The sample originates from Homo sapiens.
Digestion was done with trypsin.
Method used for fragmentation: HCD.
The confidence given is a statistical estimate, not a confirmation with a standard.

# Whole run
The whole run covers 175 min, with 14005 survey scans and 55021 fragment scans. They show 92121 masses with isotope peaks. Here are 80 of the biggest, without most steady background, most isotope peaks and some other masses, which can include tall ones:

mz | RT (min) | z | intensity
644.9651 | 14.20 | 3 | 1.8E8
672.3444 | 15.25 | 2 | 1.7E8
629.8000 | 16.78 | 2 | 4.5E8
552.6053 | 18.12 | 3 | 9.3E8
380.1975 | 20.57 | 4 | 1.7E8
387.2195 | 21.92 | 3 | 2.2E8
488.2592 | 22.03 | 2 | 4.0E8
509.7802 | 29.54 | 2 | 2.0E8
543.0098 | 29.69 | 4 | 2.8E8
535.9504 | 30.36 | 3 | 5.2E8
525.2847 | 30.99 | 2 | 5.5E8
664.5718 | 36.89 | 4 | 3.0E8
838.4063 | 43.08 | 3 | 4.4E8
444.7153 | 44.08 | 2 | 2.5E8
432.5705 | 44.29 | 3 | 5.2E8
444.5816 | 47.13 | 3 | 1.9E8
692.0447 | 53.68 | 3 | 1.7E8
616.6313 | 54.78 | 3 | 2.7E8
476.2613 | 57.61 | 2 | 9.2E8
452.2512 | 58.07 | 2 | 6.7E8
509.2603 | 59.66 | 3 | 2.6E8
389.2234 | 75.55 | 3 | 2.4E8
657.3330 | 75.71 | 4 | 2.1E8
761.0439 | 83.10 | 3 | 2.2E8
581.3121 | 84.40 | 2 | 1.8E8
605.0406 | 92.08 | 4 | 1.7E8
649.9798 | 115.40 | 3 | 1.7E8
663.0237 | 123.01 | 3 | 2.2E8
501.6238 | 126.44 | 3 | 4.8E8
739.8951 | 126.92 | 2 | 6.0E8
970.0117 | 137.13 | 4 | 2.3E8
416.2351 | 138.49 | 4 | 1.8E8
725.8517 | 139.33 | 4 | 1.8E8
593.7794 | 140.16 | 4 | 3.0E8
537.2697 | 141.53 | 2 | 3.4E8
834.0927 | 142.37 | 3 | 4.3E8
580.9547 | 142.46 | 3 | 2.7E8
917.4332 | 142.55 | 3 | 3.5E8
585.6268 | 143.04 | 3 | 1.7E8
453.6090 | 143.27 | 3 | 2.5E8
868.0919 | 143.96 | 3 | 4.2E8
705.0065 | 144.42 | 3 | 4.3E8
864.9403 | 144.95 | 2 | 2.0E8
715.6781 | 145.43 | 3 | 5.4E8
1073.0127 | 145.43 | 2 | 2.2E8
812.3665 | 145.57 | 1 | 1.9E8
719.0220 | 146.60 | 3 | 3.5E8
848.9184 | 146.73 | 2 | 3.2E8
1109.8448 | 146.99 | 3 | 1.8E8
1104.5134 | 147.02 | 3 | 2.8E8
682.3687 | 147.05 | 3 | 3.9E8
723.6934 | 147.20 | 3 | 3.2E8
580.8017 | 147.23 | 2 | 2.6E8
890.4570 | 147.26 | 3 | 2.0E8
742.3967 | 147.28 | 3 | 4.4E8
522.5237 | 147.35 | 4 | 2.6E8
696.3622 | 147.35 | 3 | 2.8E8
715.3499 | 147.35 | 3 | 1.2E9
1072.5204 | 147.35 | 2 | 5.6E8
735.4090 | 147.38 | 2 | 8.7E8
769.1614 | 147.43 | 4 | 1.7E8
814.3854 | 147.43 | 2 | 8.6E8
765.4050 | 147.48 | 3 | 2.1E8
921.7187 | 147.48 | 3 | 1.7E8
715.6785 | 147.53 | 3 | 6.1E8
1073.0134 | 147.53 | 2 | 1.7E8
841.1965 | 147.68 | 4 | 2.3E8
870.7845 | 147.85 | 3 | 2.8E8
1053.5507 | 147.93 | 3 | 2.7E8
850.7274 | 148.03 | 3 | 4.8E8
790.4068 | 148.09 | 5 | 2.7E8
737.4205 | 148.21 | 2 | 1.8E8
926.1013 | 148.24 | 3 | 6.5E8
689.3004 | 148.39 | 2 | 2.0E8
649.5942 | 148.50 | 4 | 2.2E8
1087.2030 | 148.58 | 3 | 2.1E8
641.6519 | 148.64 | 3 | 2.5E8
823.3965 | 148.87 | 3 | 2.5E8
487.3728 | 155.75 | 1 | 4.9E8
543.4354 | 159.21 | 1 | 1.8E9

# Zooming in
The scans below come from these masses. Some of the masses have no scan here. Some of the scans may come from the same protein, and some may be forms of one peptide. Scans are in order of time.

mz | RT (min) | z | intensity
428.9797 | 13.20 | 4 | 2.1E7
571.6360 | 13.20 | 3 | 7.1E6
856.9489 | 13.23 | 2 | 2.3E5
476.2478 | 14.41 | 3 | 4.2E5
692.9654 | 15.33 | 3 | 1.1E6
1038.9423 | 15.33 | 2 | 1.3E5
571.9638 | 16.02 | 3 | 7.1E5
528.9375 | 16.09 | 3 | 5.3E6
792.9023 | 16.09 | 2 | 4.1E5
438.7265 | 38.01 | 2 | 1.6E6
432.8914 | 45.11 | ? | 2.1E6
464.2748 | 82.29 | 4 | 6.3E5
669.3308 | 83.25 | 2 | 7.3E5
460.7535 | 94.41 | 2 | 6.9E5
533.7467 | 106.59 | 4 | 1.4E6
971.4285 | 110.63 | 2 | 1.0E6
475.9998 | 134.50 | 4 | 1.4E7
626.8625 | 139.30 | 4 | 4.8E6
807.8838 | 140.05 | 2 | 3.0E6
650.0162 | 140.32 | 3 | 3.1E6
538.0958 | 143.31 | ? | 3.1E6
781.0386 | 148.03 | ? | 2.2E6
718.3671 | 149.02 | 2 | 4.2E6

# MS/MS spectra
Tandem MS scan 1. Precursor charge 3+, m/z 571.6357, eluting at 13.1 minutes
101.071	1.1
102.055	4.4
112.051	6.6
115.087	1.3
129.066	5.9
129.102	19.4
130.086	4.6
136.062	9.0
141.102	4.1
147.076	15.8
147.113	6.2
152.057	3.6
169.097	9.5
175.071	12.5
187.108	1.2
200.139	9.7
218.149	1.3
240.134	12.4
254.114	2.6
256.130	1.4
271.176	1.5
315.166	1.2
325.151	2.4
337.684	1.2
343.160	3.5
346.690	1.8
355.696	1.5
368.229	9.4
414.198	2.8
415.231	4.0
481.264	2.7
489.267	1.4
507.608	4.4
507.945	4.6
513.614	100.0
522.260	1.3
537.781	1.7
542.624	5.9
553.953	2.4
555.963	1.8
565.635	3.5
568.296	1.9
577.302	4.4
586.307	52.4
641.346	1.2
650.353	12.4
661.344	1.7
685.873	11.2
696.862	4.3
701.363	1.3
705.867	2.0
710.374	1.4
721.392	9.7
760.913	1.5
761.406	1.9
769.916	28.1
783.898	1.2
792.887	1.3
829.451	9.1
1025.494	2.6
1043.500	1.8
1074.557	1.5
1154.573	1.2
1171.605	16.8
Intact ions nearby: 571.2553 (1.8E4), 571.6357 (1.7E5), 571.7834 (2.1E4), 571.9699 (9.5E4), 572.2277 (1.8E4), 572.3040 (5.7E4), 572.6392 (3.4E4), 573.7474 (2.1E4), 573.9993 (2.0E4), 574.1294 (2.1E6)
Peptide candidates:
1) SSPAAKPGSTPSRPSSAK, probability 99%
Fragment ions: 147.113: y1+, 218.149: y2+, 489.267: y5+, 829.451: y8+, 415.231: y8++, 1074.557: y11+, 537.781: y11++, 1171.605: y12+, 586.307: y12++, 650.353: y13++, 685.873: y14++, 721.392: y15++, 481.264: y15+++, 769.916: y16++, 513.614: y16+++, 542.624: y17+++, 175.071: b2+, 343.160: b4+, 414.198: b5+, 661.344: b14++, 783.898: b17++, 129.102: y1-H2O+, 130.086: y1-NH3+, 200.139: y2-H2O+, 1154.573: y12-NH3+, 577.302: y12-H2O++, 641.346: y13-H2O++, 760.913: y16-H2O++, 761.406: y16-NH3++, 254.114: b3-H2O+, 325.151: b4-H2O+, 147.076: a2+, 315.166: a4+, 565.635: prec-H2O+++, 141.102: PA-CO internal, 169.097: PA internal, 240.134: PAA internal, 256.130: SPA internal, 271.176: AAK internal, 368.229: PAAK internal

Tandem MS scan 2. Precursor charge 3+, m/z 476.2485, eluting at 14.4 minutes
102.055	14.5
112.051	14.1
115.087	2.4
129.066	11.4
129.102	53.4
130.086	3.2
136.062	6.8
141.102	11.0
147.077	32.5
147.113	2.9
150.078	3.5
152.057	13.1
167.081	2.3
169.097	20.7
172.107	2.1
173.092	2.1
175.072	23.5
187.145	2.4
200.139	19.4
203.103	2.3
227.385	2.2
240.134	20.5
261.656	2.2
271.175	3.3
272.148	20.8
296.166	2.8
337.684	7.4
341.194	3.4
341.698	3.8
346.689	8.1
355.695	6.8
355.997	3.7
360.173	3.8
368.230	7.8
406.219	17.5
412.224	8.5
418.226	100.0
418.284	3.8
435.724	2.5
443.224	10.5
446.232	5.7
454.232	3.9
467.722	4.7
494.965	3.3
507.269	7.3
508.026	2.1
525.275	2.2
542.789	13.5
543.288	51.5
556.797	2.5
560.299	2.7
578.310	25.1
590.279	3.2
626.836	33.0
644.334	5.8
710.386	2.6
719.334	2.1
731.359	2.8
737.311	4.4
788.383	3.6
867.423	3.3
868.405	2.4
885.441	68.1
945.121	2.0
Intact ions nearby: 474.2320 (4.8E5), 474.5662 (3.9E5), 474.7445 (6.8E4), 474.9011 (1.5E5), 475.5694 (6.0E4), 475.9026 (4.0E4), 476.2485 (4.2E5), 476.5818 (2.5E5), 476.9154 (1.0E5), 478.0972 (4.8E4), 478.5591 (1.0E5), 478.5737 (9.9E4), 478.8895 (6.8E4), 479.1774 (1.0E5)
Compared with scan 1, the neutral mass is about 286.16 Da lighter. The peaks in common include scan 1's b2+. Moved by the same mass, divided by the ion's charge: that scan's y5+ to 203.103 (y2+ here), y8+ to 543.288 (y5+ here), y8++ to 272.148 (y5++ here), y11+ to 788.383 (y8+ here), y12+ to 885.441 (y9+ here).
Peptide candidates:
1) SSPAAKPGSTPSRPS, probability 99%
Fragment ions: 203.103: y2+, 446.232: y4+, 543.288: y5+, 272.148: y5++, 644.334: y6+, 731.359: y7+, 788.383: y8+, 885.441: y9+, 443.224: y9++, 507.269: y10++, 542.789: y11++, 578.310: y12++, 626.836: y13++, 418.226: y13+++, 175.072: b2+, 341.194: y3-H2O+, 868.405: y9-NH3+, 525.275: b6-NH3+, 867.423: b10-NH3+, 147.077: a2+, 141.102: PA-CO internal, 169.097: PA internal, 200.139: AK internal, 240.134: PAA internal, 271.175: AAK internal, 368.230: PAAK internal

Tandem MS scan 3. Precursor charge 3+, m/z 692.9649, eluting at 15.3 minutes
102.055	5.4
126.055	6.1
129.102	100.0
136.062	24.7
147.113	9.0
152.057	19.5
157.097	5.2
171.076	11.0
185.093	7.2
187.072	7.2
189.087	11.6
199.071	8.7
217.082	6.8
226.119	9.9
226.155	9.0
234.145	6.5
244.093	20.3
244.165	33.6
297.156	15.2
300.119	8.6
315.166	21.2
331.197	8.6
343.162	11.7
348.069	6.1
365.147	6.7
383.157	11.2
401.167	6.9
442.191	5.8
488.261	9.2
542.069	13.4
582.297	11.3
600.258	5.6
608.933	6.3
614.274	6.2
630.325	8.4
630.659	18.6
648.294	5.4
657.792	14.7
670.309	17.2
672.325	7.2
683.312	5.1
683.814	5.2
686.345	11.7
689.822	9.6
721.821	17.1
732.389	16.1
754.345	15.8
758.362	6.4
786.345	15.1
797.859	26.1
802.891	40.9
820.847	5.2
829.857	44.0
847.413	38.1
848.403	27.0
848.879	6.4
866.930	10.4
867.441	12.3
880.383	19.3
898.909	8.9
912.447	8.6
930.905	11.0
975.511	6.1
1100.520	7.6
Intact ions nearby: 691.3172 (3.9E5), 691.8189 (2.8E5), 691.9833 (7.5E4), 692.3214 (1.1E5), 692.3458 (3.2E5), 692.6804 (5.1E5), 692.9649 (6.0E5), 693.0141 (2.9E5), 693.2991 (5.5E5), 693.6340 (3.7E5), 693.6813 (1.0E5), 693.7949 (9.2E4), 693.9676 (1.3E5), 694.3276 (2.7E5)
Peptide candidates:
1) ESTTSEQSARM[+15.9949]TAM[+15.9949]DNASK, probability 99%
Fragment ions: 147.113: y1+, 234.145: y2+, 614.274: y11++, 657.792: y12++, 721.821: y13++, 786.345: y14++, 829.857: y15++, 880.383: y16++, 930.905: y17++, 217.082: b2+, 129.102: y1-H2O+, 689.822: y13-CH4SO++, 754.345: y14-CH4SO++, 797.859: y15-CH4SO++, 820.847: y15-H2O++, 898.909: y17-CH4SO++, 199.071: b2-H2O+, 300.119: b3-H2O+, 401.167: b4-H2O+, 102.055: a1+, 189.087: a2+

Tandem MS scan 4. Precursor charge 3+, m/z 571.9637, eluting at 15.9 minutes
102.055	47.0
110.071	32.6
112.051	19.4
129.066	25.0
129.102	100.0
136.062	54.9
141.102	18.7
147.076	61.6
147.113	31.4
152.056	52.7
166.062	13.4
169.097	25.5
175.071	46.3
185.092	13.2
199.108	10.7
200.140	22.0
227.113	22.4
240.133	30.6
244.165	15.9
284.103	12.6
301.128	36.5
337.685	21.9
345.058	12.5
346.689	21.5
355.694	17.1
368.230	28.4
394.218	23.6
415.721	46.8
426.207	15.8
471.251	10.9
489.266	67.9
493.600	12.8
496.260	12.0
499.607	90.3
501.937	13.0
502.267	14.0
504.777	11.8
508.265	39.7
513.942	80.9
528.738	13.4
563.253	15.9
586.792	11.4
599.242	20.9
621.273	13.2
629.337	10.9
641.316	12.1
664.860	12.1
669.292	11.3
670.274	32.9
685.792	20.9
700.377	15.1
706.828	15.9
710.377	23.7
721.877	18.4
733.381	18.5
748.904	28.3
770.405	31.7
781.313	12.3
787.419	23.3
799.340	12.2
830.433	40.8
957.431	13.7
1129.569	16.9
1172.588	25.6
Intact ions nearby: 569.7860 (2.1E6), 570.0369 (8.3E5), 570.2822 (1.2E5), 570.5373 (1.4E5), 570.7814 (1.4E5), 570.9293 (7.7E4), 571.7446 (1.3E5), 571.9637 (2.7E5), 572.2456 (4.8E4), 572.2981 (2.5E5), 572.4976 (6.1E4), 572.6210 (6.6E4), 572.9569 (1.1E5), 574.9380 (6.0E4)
Peptide candidates:
1) SSPAAKPGSTPSR[+0.9840]PSSAK, probability 40%
Fragment ions: 147.113: y1+, 489.266: y5+, 733.381: y7+, 830.433: y8+, 415.721: y8++, 1172.588: y12+, 586.792: y12++, 721.877: y15++, 770.405: y16++, 513.942: y16+++, 175.071: b2+, 129.102: y1-H2O+, 200.140: y2-H2O+, 471.251: y5-H2O+, 147.076: a2+, 240.133: PAA internal, 368.230: PAAK internal

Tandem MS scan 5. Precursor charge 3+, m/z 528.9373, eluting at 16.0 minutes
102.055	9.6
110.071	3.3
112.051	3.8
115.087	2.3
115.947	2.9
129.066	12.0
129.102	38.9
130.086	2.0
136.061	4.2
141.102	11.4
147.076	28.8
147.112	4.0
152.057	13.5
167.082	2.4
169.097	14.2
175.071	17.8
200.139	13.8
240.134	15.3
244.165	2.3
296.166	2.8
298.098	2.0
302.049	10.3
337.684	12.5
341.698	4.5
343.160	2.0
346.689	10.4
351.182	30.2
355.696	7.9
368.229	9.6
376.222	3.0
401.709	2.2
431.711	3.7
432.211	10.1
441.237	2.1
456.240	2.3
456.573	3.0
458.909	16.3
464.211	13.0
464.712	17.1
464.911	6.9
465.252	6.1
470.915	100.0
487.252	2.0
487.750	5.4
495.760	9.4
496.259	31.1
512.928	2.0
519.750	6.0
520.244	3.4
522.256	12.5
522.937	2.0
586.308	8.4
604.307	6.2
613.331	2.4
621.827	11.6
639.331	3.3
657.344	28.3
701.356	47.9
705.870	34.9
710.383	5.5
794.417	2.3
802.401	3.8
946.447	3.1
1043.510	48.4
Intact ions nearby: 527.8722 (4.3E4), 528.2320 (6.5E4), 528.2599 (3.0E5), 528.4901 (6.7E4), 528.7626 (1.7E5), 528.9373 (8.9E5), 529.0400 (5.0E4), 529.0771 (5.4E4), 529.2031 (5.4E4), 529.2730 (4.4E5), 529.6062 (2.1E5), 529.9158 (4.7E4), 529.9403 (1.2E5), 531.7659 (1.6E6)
Relative to scan 1, this peptide measures about 128.10 Da lighter. Shared peaks include that scan's b2+ and b4+. Shifted by that mass, divided by the ion's charge: that scan's y8+ to 701.356 (y7+ here), y8++ to 351.182 (y7++ here), y11+ to 946.447 (y10+ here), y12+ to 1043.510 (y11+ here), y12++ to 522.256 (y11++ here).
Peptide candidates:
1) SSPAAKPGSTPSRPSSA, probability 99%
Fragment ions: 604.307: y6+, 701.356: y7+, 351.182: y7++, 802.401: y8+, 401.709: y8++, 946.447: y10+, 1043.510: y11+, 522.256: y11++, 586.308: y12++, 621.827: y13++, 657.344: y14++, 705.870: y15++, 470.915: y15+++, 175.071: b2+, 343.160: b4+, 147.076: a2+, 522.937: prec-H2O+++, 240.134: PAA internal, 368.229: PAAK internal

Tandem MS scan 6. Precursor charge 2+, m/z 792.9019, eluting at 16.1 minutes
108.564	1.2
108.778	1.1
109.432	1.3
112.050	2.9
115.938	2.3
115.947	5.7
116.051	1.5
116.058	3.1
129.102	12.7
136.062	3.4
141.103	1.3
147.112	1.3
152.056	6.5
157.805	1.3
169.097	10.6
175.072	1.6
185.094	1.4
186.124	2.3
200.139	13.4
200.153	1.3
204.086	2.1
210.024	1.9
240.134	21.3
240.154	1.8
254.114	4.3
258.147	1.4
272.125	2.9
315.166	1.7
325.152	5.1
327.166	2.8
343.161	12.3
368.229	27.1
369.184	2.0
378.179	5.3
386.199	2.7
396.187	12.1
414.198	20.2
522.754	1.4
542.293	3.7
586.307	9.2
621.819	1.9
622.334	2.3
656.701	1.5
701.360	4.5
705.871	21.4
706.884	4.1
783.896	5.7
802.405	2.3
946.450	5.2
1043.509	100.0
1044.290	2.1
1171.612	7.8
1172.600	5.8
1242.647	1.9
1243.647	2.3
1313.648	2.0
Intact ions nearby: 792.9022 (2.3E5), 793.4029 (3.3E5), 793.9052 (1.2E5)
The same neutral mass as scan 5, at another charge and at about the same time. The peaks in common include that scan's b4+, y7+, y8+, y10+, y11+, y12++, y13++ and y15++.
Peptide candidates:
1) SSPAAKPGSTPSRPSSA, probability 99%
Fragment ions: 701.360: y7+, 802.405: y8+, 946.450: y10+, 1043.509: y11+, 1171.612: y12+, 586.307: y12++, 1242.647: y13+, 621.819: y13++, 705.871: y15++, 175.072: b2+, 272.125: b3+, 343.161: b4+, 414.198: b5+, 542.293: b6+, 254.114: b3-H2O+, 325.152: b4-H2O+, 396.187: b5-H2O+, 315.166: a4+, 783.896: prec-H2O++, 141.103: PA-CO internal, 169.097: PA internal, 200.139: AK internal, 240.134: PAA internal, 327.166: SPAA internal, 368.229: PAAK internal, 1243.647: y13+ isotope

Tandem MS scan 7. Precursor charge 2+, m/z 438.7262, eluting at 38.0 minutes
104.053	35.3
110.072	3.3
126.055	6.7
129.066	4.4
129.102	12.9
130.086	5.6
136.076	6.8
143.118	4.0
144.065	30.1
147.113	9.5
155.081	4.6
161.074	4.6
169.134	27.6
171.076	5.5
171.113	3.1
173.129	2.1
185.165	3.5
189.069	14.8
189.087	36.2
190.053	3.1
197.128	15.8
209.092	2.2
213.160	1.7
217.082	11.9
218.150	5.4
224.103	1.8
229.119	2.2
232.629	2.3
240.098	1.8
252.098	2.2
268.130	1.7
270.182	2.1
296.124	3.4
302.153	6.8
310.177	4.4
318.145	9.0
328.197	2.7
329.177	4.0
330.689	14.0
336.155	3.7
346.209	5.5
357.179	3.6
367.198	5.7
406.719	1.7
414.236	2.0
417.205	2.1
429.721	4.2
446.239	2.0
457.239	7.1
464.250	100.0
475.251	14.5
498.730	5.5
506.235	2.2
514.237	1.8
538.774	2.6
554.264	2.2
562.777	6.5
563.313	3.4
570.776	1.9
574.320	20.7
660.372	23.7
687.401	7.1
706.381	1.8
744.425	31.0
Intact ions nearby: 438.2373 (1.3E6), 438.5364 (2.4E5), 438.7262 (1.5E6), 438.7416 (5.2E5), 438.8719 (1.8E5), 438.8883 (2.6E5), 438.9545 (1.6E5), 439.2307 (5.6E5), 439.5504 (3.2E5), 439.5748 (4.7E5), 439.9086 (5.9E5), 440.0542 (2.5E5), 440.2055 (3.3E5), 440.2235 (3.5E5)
Peptide candidates:
1) DTPVPGYK, probability 99%
Fragment ions: 147.113: y1+, 310.177: y2+, 367.198: y3+, 464.250: y4+, 232.629: y4++, 563.313: y5+, 660.372: y6+, 330.689: y6++, 217.082: b2+, 129.102: y1-H2O+, 130.086: y1-NH3+, 446.239: y4-H2O+, 296.124: b3-H2O+, 189.087: a2+, 429.721: prec-H2O++, 318.145: PGY internal, 136.076: imm. Y

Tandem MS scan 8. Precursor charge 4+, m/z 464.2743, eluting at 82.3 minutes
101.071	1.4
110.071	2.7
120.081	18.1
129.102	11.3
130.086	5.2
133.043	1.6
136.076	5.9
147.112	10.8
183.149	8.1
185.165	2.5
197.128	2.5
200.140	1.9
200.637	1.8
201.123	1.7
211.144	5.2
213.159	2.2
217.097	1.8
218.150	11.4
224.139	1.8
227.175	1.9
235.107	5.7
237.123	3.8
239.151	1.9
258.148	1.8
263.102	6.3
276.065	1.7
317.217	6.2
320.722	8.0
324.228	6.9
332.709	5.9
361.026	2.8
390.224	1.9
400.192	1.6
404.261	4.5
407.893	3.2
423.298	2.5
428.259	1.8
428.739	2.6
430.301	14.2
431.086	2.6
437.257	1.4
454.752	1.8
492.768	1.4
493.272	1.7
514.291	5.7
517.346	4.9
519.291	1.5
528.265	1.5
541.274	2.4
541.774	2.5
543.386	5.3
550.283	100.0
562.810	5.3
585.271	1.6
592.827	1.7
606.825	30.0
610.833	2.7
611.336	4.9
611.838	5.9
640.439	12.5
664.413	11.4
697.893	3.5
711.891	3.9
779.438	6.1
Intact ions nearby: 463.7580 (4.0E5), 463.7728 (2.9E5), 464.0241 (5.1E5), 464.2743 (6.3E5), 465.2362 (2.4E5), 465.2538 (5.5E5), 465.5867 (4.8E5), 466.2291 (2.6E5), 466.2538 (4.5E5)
Peptide candidates:
1) VRTASGQRQDLPILVAK selected as M+2, probability 99%
Fragment ions: 147.112: y1+, 218.150: y2+, 317.217: y3+, 430.301: y4+, 543.386: y5+, 640.439: y6+, 320.722: y6++, 428.259: b4+, 258.148: b5++, 428.739: b8++, 492.768: b9++, 550.283: b10++, 606.825: b11++, 711.891: b13++, 129.102: y1-H2O+, 130.086: y1-NH3+, 200.140: y2-H2O+, 201.123: y2-NH3+, 239.151: b2-NH3+, 120.081: b2-NH3++, 541.274: b10-H2O++, 541.774: b10-NH3++, 183.149: LP-CO internal, 185.165: LV-CO internal, 211.144: LP internal, 213.159: LV internal, 227.175: IL internal, 324.228: LPI internal, 400.192: RQD internal, 423.298: PILV internal, 101.071: imm. Q, 493.272: b9++ isotope

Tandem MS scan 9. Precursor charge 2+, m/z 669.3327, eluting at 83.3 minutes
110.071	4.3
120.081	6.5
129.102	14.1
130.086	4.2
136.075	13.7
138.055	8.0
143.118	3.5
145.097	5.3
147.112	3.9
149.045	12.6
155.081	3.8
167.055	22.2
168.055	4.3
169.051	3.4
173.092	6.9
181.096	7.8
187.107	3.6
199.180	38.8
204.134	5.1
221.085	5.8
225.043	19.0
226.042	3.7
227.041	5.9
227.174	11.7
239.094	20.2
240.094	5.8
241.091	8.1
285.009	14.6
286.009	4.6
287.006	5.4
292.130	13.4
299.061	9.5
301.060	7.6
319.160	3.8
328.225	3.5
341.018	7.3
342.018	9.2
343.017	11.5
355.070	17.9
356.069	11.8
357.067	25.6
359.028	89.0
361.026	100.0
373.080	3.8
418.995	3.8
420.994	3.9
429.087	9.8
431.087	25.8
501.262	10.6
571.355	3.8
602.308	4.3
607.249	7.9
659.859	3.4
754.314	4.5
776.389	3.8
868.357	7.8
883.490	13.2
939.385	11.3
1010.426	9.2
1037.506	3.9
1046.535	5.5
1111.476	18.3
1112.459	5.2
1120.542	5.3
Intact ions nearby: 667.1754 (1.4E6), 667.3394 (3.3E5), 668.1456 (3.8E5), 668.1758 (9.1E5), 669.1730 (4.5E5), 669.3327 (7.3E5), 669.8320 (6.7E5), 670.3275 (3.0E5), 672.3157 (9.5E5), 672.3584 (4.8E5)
Peptide candidates:
1) LITAANFC[+57.0215]QN[+0.9840]GK, probability 90%
Fragment ions: 147.112: y1+, 204.134: y2+, 319.160: y3+, 607.249: y5+, 754.314: y6+, 868.357: y7+, 939.385: y8+, 1010.426: y9+, 1111.476: y10+, 227.174: b2+, 328.225: b3+, 129.102: y1-H2O+, 130.086: y1-NH3+, 187.107: y2-NH3+, 199.180: a2+, 120.081: imm. F

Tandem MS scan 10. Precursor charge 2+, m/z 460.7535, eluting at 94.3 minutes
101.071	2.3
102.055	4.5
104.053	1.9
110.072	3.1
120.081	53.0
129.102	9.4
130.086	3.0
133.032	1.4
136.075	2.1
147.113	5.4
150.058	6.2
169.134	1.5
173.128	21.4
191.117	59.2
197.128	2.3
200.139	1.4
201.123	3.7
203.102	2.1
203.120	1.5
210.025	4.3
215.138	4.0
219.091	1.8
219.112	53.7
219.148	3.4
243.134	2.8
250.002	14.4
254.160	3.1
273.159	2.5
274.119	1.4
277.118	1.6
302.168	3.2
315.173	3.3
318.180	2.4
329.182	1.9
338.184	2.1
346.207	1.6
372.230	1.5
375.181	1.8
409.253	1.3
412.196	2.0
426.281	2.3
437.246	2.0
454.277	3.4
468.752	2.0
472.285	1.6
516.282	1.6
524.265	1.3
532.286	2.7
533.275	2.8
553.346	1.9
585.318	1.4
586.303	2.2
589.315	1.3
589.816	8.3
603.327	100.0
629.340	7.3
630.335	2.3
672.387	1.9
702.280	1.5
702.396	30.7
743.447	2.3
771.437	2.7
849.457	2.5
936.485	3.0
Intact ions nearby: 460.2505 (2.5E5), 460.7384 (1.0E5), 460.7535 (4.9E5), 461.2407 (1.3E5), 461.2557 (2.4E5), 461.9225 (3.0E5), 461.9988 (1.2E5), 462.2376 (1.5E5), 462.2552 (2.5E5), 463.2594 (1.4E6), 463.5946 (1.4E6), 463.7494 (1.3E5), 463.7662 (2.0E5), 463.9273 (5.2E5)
Peptide candidates:
1) AFVPRTVM, probability 95%
Fragment ions: 150.058: y1+, 603.327: y5+, 302.168: y5++, 702.396: y6+, 849.457: y7+, 219.112: b2+, 318.180: b3+, 672.387: b6+, 585.318: y5-H2O+, 586.303: y5-NH3+, 191.117: a2+, 169.134: VP-CO internal, 173.128: TV-CO internal, 197.128: VP internal, 201.123: TV internal, 254.160: PR internal, 454.277: VPRT internal, 104.053: imm. M, 120.081: imm. F

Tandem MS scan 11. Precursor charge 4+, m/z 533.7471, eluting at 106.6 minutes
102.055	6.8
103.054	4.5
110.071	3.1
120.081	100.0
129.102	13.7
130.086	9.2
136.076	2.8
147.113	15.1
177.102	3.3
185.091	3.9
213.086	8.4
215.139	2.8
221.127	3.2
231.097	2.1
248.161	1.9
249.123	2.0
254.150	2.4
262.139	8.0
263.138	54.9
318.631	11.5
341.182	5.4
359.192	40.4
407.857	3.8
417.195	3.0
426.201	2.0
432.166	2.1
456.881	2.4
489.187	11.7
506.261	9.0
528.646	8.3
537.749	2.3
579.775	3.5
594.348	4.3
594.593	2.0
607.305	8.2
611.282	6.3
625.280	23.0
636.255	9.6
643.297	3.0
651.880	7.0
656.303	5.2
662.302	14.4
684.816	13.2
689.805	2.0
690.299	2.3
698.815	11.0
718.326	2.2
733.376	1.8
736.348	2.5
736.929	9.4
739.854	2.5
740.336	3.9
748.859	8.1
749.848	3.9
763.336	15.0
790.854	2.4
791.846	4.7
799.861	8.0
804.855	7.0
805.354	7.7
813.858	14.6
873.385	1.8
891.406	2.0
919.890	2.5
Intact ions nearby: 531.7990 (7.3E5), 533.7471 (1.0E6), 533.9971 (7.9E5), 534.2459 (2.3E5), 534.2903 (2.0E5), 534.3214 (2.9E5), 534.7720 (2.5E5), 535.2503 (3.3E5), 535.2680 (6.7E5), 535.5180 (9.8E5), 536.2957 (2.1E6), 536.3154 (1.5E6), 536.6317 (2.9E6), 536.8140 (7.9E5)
Peptide candidates:
1) FGC[+57.0215]RDPVRTC[+57.0215]FETFPDK, probability 99%
Fragment ions: 147.113: y1+, 262.139: y2+, 359.192: y3+, 506.261: y4+, 607.305: y5+, 736.348: y6+, 748.859: y12++, 643.297: y15+++, 662.302: y16+++, 636.255: b5+, 318.631: b5++, 625.280: b10++, 698.815: b11++, 763.336: b12++, 813.858: b13++, 129.102: y1-H2O+, 130.086: y1-NH3+, 341.182: y3-H2O+, 739.854: y12-H2O++, 689.805: b11-H2O++, 690.299: b11-NH3++, 804.855: b13-H2O++, 805.354: b13-NH3++, 177.102: a2+, 185.091: DP-CO internal, 213.086: DP internal, 221.127: TF-CO internal, 231.097: ET internal, 249.123: TF internal, 432.166: C[+57.0215]RD internal, 489.187: GC[+57.0215]RD internal, 102.055: imm. E, 120.081: imm. F

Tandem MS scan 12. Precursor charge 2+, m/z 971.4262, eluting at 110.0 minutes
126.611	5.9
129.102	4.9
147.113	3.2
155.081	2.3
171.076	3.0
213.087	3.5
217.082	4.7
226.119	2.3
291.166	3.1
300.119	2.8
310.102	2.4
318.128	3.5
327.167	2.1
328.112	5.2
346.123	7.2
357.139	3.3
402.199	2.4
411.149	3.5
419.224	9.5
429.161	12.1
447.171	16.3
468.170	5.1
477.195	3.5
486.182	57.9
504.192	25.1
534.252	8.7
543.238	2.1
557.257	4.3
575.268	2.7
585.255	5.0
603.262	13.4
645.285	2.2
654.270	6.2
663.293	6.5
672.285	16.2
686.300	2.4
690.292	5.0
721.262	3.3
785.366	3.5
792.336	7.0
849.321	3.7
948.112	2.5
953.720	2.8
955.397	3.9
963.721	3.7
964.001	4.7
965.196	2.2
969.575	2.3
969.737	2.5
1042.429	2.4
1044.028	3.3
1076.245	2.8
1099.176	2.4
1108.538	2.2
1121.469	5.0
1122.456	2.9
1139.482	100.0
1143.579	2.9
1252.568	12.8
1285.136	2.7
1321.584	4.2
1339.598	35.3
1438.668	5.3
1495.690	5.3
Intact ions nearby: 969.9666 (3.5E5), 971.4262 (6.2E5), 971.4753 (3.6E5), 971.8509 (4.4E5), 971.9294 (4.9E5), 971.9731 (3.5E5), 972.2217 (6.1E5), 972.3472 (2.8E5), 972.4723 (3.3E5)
Peptide candidates:
1) [+42.0106]-STDTGVSLPSYEEDQGSK, probability 99%
Fragment ions: 147.113: y1+, 291.166: y3+, 419.224: y4+, 534.252: y5+, 663.293: y6+, 792.336: y7+, 955.397: y8+, 1042.429: y9+, 1139.482: y10+, 1252.568: y11+, 1339.598: y12+, 1438.668: y13+, 1495.690: y14+, 346.123: b3+, 447.171: b4+, 504.192: b5+, 603.262: b6+, 690.292: b7+, 129.102: y1-H2O+, 402.199: y4-NH3+, 645.285: y6-H2O+, 1121.469: y10-H2O+, 1122.456: y10-NH3+, 1321.584: y12-H2O+, 213.087: b2-H2O+, 328.112: b3-H2O+, 429.161: b4-H2O+, 486.182: b5-H2O+, 585.255: b6-H2O+, 672.285: b7-H2O+, 785.366: b8-H2O+, 318.128: a3+, 575.268: a6+, 217.082: TD internal, 477.195: PSYE internal, 721.262: PSYEED internal

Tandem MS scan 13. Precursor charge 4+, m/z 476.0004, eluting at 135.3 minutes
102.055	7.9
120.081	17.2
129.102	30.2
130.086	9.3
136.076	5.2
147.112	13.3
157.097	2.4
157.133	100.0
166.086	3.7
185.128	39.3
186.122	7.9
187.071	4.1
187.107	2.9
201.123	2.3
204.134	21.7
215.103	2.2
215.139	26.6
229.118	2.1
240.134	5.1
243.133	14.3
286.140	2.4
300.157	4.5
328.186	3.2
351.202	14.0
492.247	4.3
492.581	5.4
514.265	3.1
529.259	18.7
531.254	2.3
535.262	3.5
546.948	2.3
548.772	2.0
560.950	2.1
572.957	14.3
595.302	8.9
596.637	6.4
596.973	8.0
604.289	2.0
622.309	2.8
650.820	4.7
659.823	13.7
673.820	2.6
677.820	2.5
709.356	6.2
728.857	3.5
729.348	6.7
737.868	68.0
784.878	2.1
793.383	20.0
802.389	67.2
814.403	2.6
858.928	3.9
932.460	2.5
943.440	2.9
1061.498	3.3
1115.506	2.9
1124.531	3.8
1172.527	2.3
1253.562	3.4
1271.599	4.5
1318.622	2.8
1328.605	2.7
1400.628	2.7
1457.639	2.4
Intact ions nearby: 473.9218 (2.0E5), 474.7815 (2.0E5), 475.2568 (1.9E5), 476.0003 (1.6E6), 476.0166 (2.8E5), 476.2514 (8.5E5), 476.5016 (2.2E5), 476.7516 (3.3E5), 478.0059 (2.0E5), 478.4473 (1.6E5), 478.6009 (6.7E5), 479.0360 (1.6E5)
Peptide candidates:
1) LALEGVEKERDFYFGK, probability 99%
Fragment ions: 147.112: y1+, 204.134: y2+, 351.202: y3+, 514.265: y4+, 932.460: y7+, 1061.498: y8+, 531.254: y8++, 595.302: y9++, 659.823: y10++, 709.356: y11++, 737.868: y12++, 492.247: y12+++, 802.389: y13++, 535.262: y13+++, 858.928: y14++, 572.957: y14+++, 596.637: y15+++, 185.128: b2+, 129.102: y1-H2O+, 130.086: y1-NH3+, 186.122: y2-H2O+, 187.107: y2-NH3+, 650.820: y10-H2O++, 728.857: y12-H2O++, 729.348: y12-NH3++, 793.383: y13-H2O++, 157.133: a2+, 157.097: GV internal, 187.071: EG internal, 201.123: VE-CO internal, 215.139: LE-CO internal, 229.118: VE internal, 243.133: LE internal, 286.140: EGV internal, 300.157: LEG internal, 102.055: imm. E, 120.081: imm. F, 136.076: imm. Y, 492.581: y12+++ isotope, 596.973: y15+++ isotope

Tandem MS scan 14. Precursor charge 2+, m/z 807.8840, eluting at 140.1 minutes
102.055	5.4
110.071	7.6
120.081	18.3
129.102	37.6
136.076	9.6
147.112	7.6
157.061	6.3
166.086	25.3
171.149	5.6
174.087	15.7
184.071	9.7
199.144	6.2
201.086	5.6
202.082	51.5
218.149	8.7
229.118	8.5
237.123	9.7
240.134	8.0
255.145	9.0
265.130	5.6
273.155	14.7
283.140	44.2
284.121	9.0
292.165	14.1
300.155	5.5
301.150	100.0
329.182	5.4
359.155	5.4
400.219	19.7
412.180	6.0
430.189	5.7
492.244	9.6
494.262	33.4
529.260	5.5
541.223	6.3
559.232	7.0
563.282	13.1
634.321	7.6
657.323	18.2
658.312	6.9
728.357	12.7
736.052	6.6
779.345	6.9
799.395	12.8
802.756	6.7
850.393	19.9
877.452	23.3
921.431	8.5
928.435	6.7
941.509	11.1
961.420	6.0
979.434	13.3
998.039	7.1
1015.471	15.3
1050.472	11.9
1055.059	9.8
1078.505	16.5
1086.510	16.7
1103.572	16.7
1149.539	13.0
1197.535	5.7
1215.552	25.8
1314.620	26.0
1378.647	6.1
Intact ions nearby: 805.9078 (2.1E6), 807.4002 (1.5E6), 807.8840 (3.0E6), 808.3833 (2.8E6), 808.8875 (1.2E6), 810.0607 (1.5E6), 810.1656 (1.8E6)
Peptide candidates:
1) NSVVEASEAAYKEAF, probability 99%
Fragment ions: 166.086: y1+, 237.123: y2+, 494.262: y4+, 657.323: y5+, 728.357: y6+, 799.395: y7+, 928.435: y8+, 1015.471: y9+, 1086.510: y10+, 1215.552: y11+, 1314.620: y12+, 202.082: b2+, 301.150: b3+, 400.219: b4+, 529.260: b5+, 1378.647: b13+, 1197.535: y11-H2O+, 184.071: b2-H2O+, 283.140: b3-H2O+, 284.121: b3-NH3+, 174.087: a2+, 273.155: a3+, 171.149: VV-CO internal, 199.144: VV internal, 201.086: EA internal, 229.118: VE internal, 292.165: YK internal, 300.155: VEA internal, 329.182: KEA internal, 359.155: ASEA internal, 492.244: AYKE internal, 102.055: imm. E, 120.081: imm. F, 136.076: imm. Y

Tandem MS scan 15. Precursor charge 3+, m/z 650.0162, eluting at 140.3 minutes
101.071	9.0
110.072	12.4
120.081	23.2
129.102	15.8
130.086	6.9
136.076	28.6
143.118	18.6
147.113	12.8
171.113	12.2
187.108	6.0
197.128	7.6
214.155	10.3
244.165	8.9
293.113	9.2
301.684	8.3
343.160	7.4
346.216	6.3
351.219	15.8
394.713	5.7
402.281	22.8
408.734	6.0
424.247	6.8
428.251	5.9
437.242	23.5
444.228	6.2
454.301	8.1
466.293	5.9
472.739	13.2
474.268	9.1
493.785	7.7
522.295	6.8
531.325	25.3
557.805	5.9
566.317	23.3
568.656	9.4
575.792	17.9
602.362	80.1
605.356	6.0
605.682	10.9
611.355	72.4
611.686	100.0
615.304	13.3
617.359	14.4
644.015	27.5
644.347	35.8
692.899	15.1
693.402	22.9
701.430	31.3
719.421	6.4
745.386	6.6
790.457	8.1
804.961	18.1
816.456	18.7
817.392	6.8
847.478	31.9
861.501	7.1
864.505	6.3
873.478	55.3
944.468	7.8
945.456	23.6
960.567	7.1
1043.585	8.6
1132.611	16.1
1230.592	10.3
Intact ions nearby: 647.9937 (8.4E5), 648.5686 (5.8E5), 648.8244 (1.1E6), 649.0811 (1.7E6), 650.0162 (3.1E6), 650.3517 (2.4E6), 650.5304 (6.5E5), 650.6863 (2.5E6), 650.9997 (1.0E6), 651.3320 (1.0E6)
Peptide candidates:
1) QIS[+79.9663]VRGLAGLGDVAEVRK, probability 85%
Fragment ions: 147.113: y1+, 402.281: y3+, 531.325: y4+, 602.362: y5+, 301.684: y5++, 701.430: y6+, 351.219: y6++, 816.456: y7+, 408.734: y7++, 873.478: y8+, 437.242: y8++, 493.785: y9++, 1043.585: y10+, 522.295: y10++, 129.102: y1-H2O+, 130.086: y1-NH3+, 605.356: y12-H2O++, 804.961: y16-H3PO4++, 861.501: y17-H3PO4++, 817.392: b7-NH3+, 444.228: b8-H2O++, 864.505: b9-H3PO4+, 944.468: b9-H2O+, 945.456: b9-NH3+, 472.739: b9-H2O++, 1230.592: b12-NH3+, 615.304: b12-H2O++, 101.071: a1+, 214.155: a2+, 617.359: prec-H3PO4+++, 644.015: prec-H2O+++, 644.347: prec-NH3+++, 143.118: GL-CO internal, 171.113: GL internal, 343.160: GLGD internal

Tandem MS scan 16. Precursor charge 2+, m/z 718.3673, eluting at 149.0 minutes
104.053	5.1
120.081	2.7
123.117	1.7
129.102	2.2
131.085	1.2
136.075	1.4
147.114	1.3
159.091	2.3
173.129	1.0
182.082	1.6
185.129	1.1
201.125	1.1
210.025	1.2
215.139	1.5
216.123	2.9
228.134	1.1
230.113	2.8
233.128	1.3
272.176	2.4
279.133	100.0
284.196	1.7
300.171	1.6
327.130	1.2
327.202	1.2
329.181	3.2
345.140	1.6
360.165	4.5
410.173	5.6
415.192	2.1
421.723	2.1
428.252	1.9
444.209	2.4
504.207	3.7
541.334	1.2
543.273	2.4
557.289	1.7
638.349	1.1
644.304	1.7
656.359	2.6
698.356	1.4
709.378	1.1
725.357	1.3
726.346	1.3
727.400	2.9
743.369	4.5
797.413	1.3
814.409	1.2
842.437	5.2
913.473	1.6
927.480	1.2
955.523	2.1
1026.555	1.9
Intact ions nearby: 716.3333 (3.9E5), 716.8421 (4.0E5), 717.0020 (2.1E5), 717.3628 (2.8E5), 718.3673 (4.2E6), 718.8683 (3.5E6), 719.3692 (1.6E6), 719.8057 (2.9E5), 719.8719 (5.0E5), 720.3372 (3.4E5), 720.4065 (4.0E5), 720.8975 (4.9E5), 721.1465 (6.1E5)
Peptide candidates:
1) WLDTQVVLAMPY, probability 99%
Fragment ions: 182.082: y1+, 279.133: y2+, 410.173: y3+, 300.171: b2+, 415.192: b3+, 644.304: b5+, 743.369: b6+, 842.437: b7+, 955.523: b8+, 1026.555: b9+, 725.357: b6-H2O+, 726.346: b6-NH3+, 272.176: a2+, 185.129: LA internal, 228.134: QV internal, 230.113: TQ internal, 284.196: VLA internal, 327.130: DTQ-H2O internal, 327.202: QVV internal, 329.181: TQV internal, 345.140: DTQ internal, 428.252: TQVV internal, 444.209: DTQV internal, 104.053: imm. M, 136.075: imm. Y, 159.091: imm. W

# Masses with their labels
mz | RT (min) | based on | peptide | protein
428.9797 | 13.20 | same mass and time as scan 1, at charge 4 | SSPAAKPGSTPSRPSSAK | MAPRE2
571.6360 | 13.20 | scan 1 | SSPAAKPGSTPSRPSSAK | MAPRE2
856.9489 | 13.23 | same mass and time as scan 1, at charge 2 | SSPAAKPGSTPSRPSSAK | MAPRE2
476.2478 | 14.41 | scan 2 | SSPAAKPGSTPSRPS | MAPRE2
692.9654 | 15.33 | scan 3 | ESTTSEQSARM[+15.9949]TAM[+15.9949]DNASK | ATP5F1C
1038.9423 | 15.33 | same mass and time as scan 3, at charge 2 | ESTTSEQSARM[+15.9949]TAM[+15.9949]DNASK | ATP5F1C
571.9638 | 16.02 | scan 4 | SSPAAKPGSTPSR[+0.9840]PSSAK (only a guess) | MAPRE2, if the peptide is right
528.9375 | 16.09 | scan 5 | SSPAAKPGSTPSRPSSA | MAPRE2
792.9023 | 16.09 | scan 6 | SSPAAKPGSTPSRPSSA | MAPRE2
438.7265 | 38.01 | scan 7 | DTPVPGYK | PYGB
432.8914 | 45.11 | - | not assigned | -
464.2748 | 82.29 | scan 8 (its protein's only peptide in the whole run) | VRTASGQRQDLPILVAK selected as M+2 | NCAN (rests on one peptide)
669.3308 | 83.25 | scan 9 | LITAANFC[+57.0215]QN[+0.9840]GK | WDR44
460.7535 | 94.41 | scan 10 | AFVPRTVM | PYGB
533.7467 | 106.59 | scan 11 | FGC[+57.0215]RDPVRTC[+57.0215]FETFPDK | PYGB
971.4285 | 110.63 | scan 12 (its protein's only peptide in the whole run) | [+42.0106]-STDTGVSLPSYEEDQGSK | HIGD1A (rests on one peptide)
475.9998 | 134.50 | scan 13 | LALEGVEKERDFYFGK | MAPRE2
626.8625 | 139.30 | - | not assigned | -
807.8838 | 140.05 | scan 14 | NSVVEASEAAYKEAF | YWHAH
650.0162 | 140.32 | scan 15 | QIS[+79.9663]VRGLAGLGDVAEVRK | PYGB
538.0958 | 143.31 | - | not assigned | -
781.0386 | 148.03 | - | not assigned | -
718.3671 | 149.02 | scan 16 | WLDTQVVLAMPY | PYGB

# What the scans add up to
- Scans 1, 2, 5, 6 and 13: 4 peptides of Microtubule-associated protein RP/EB family member 2 (MAPRE2, Q15555). These scans cover residues 208-225 and 256-271 of its 327 residues. Scan 4 may belong here too.
- Scans 7, 10, 11, 15 and 16: 5 peptides of Glycogen phosphorylase, brain form (PYGB, P11216). These scans cover residues 13-30, 216-235, 317-333 and 598-605 of its 843 residues.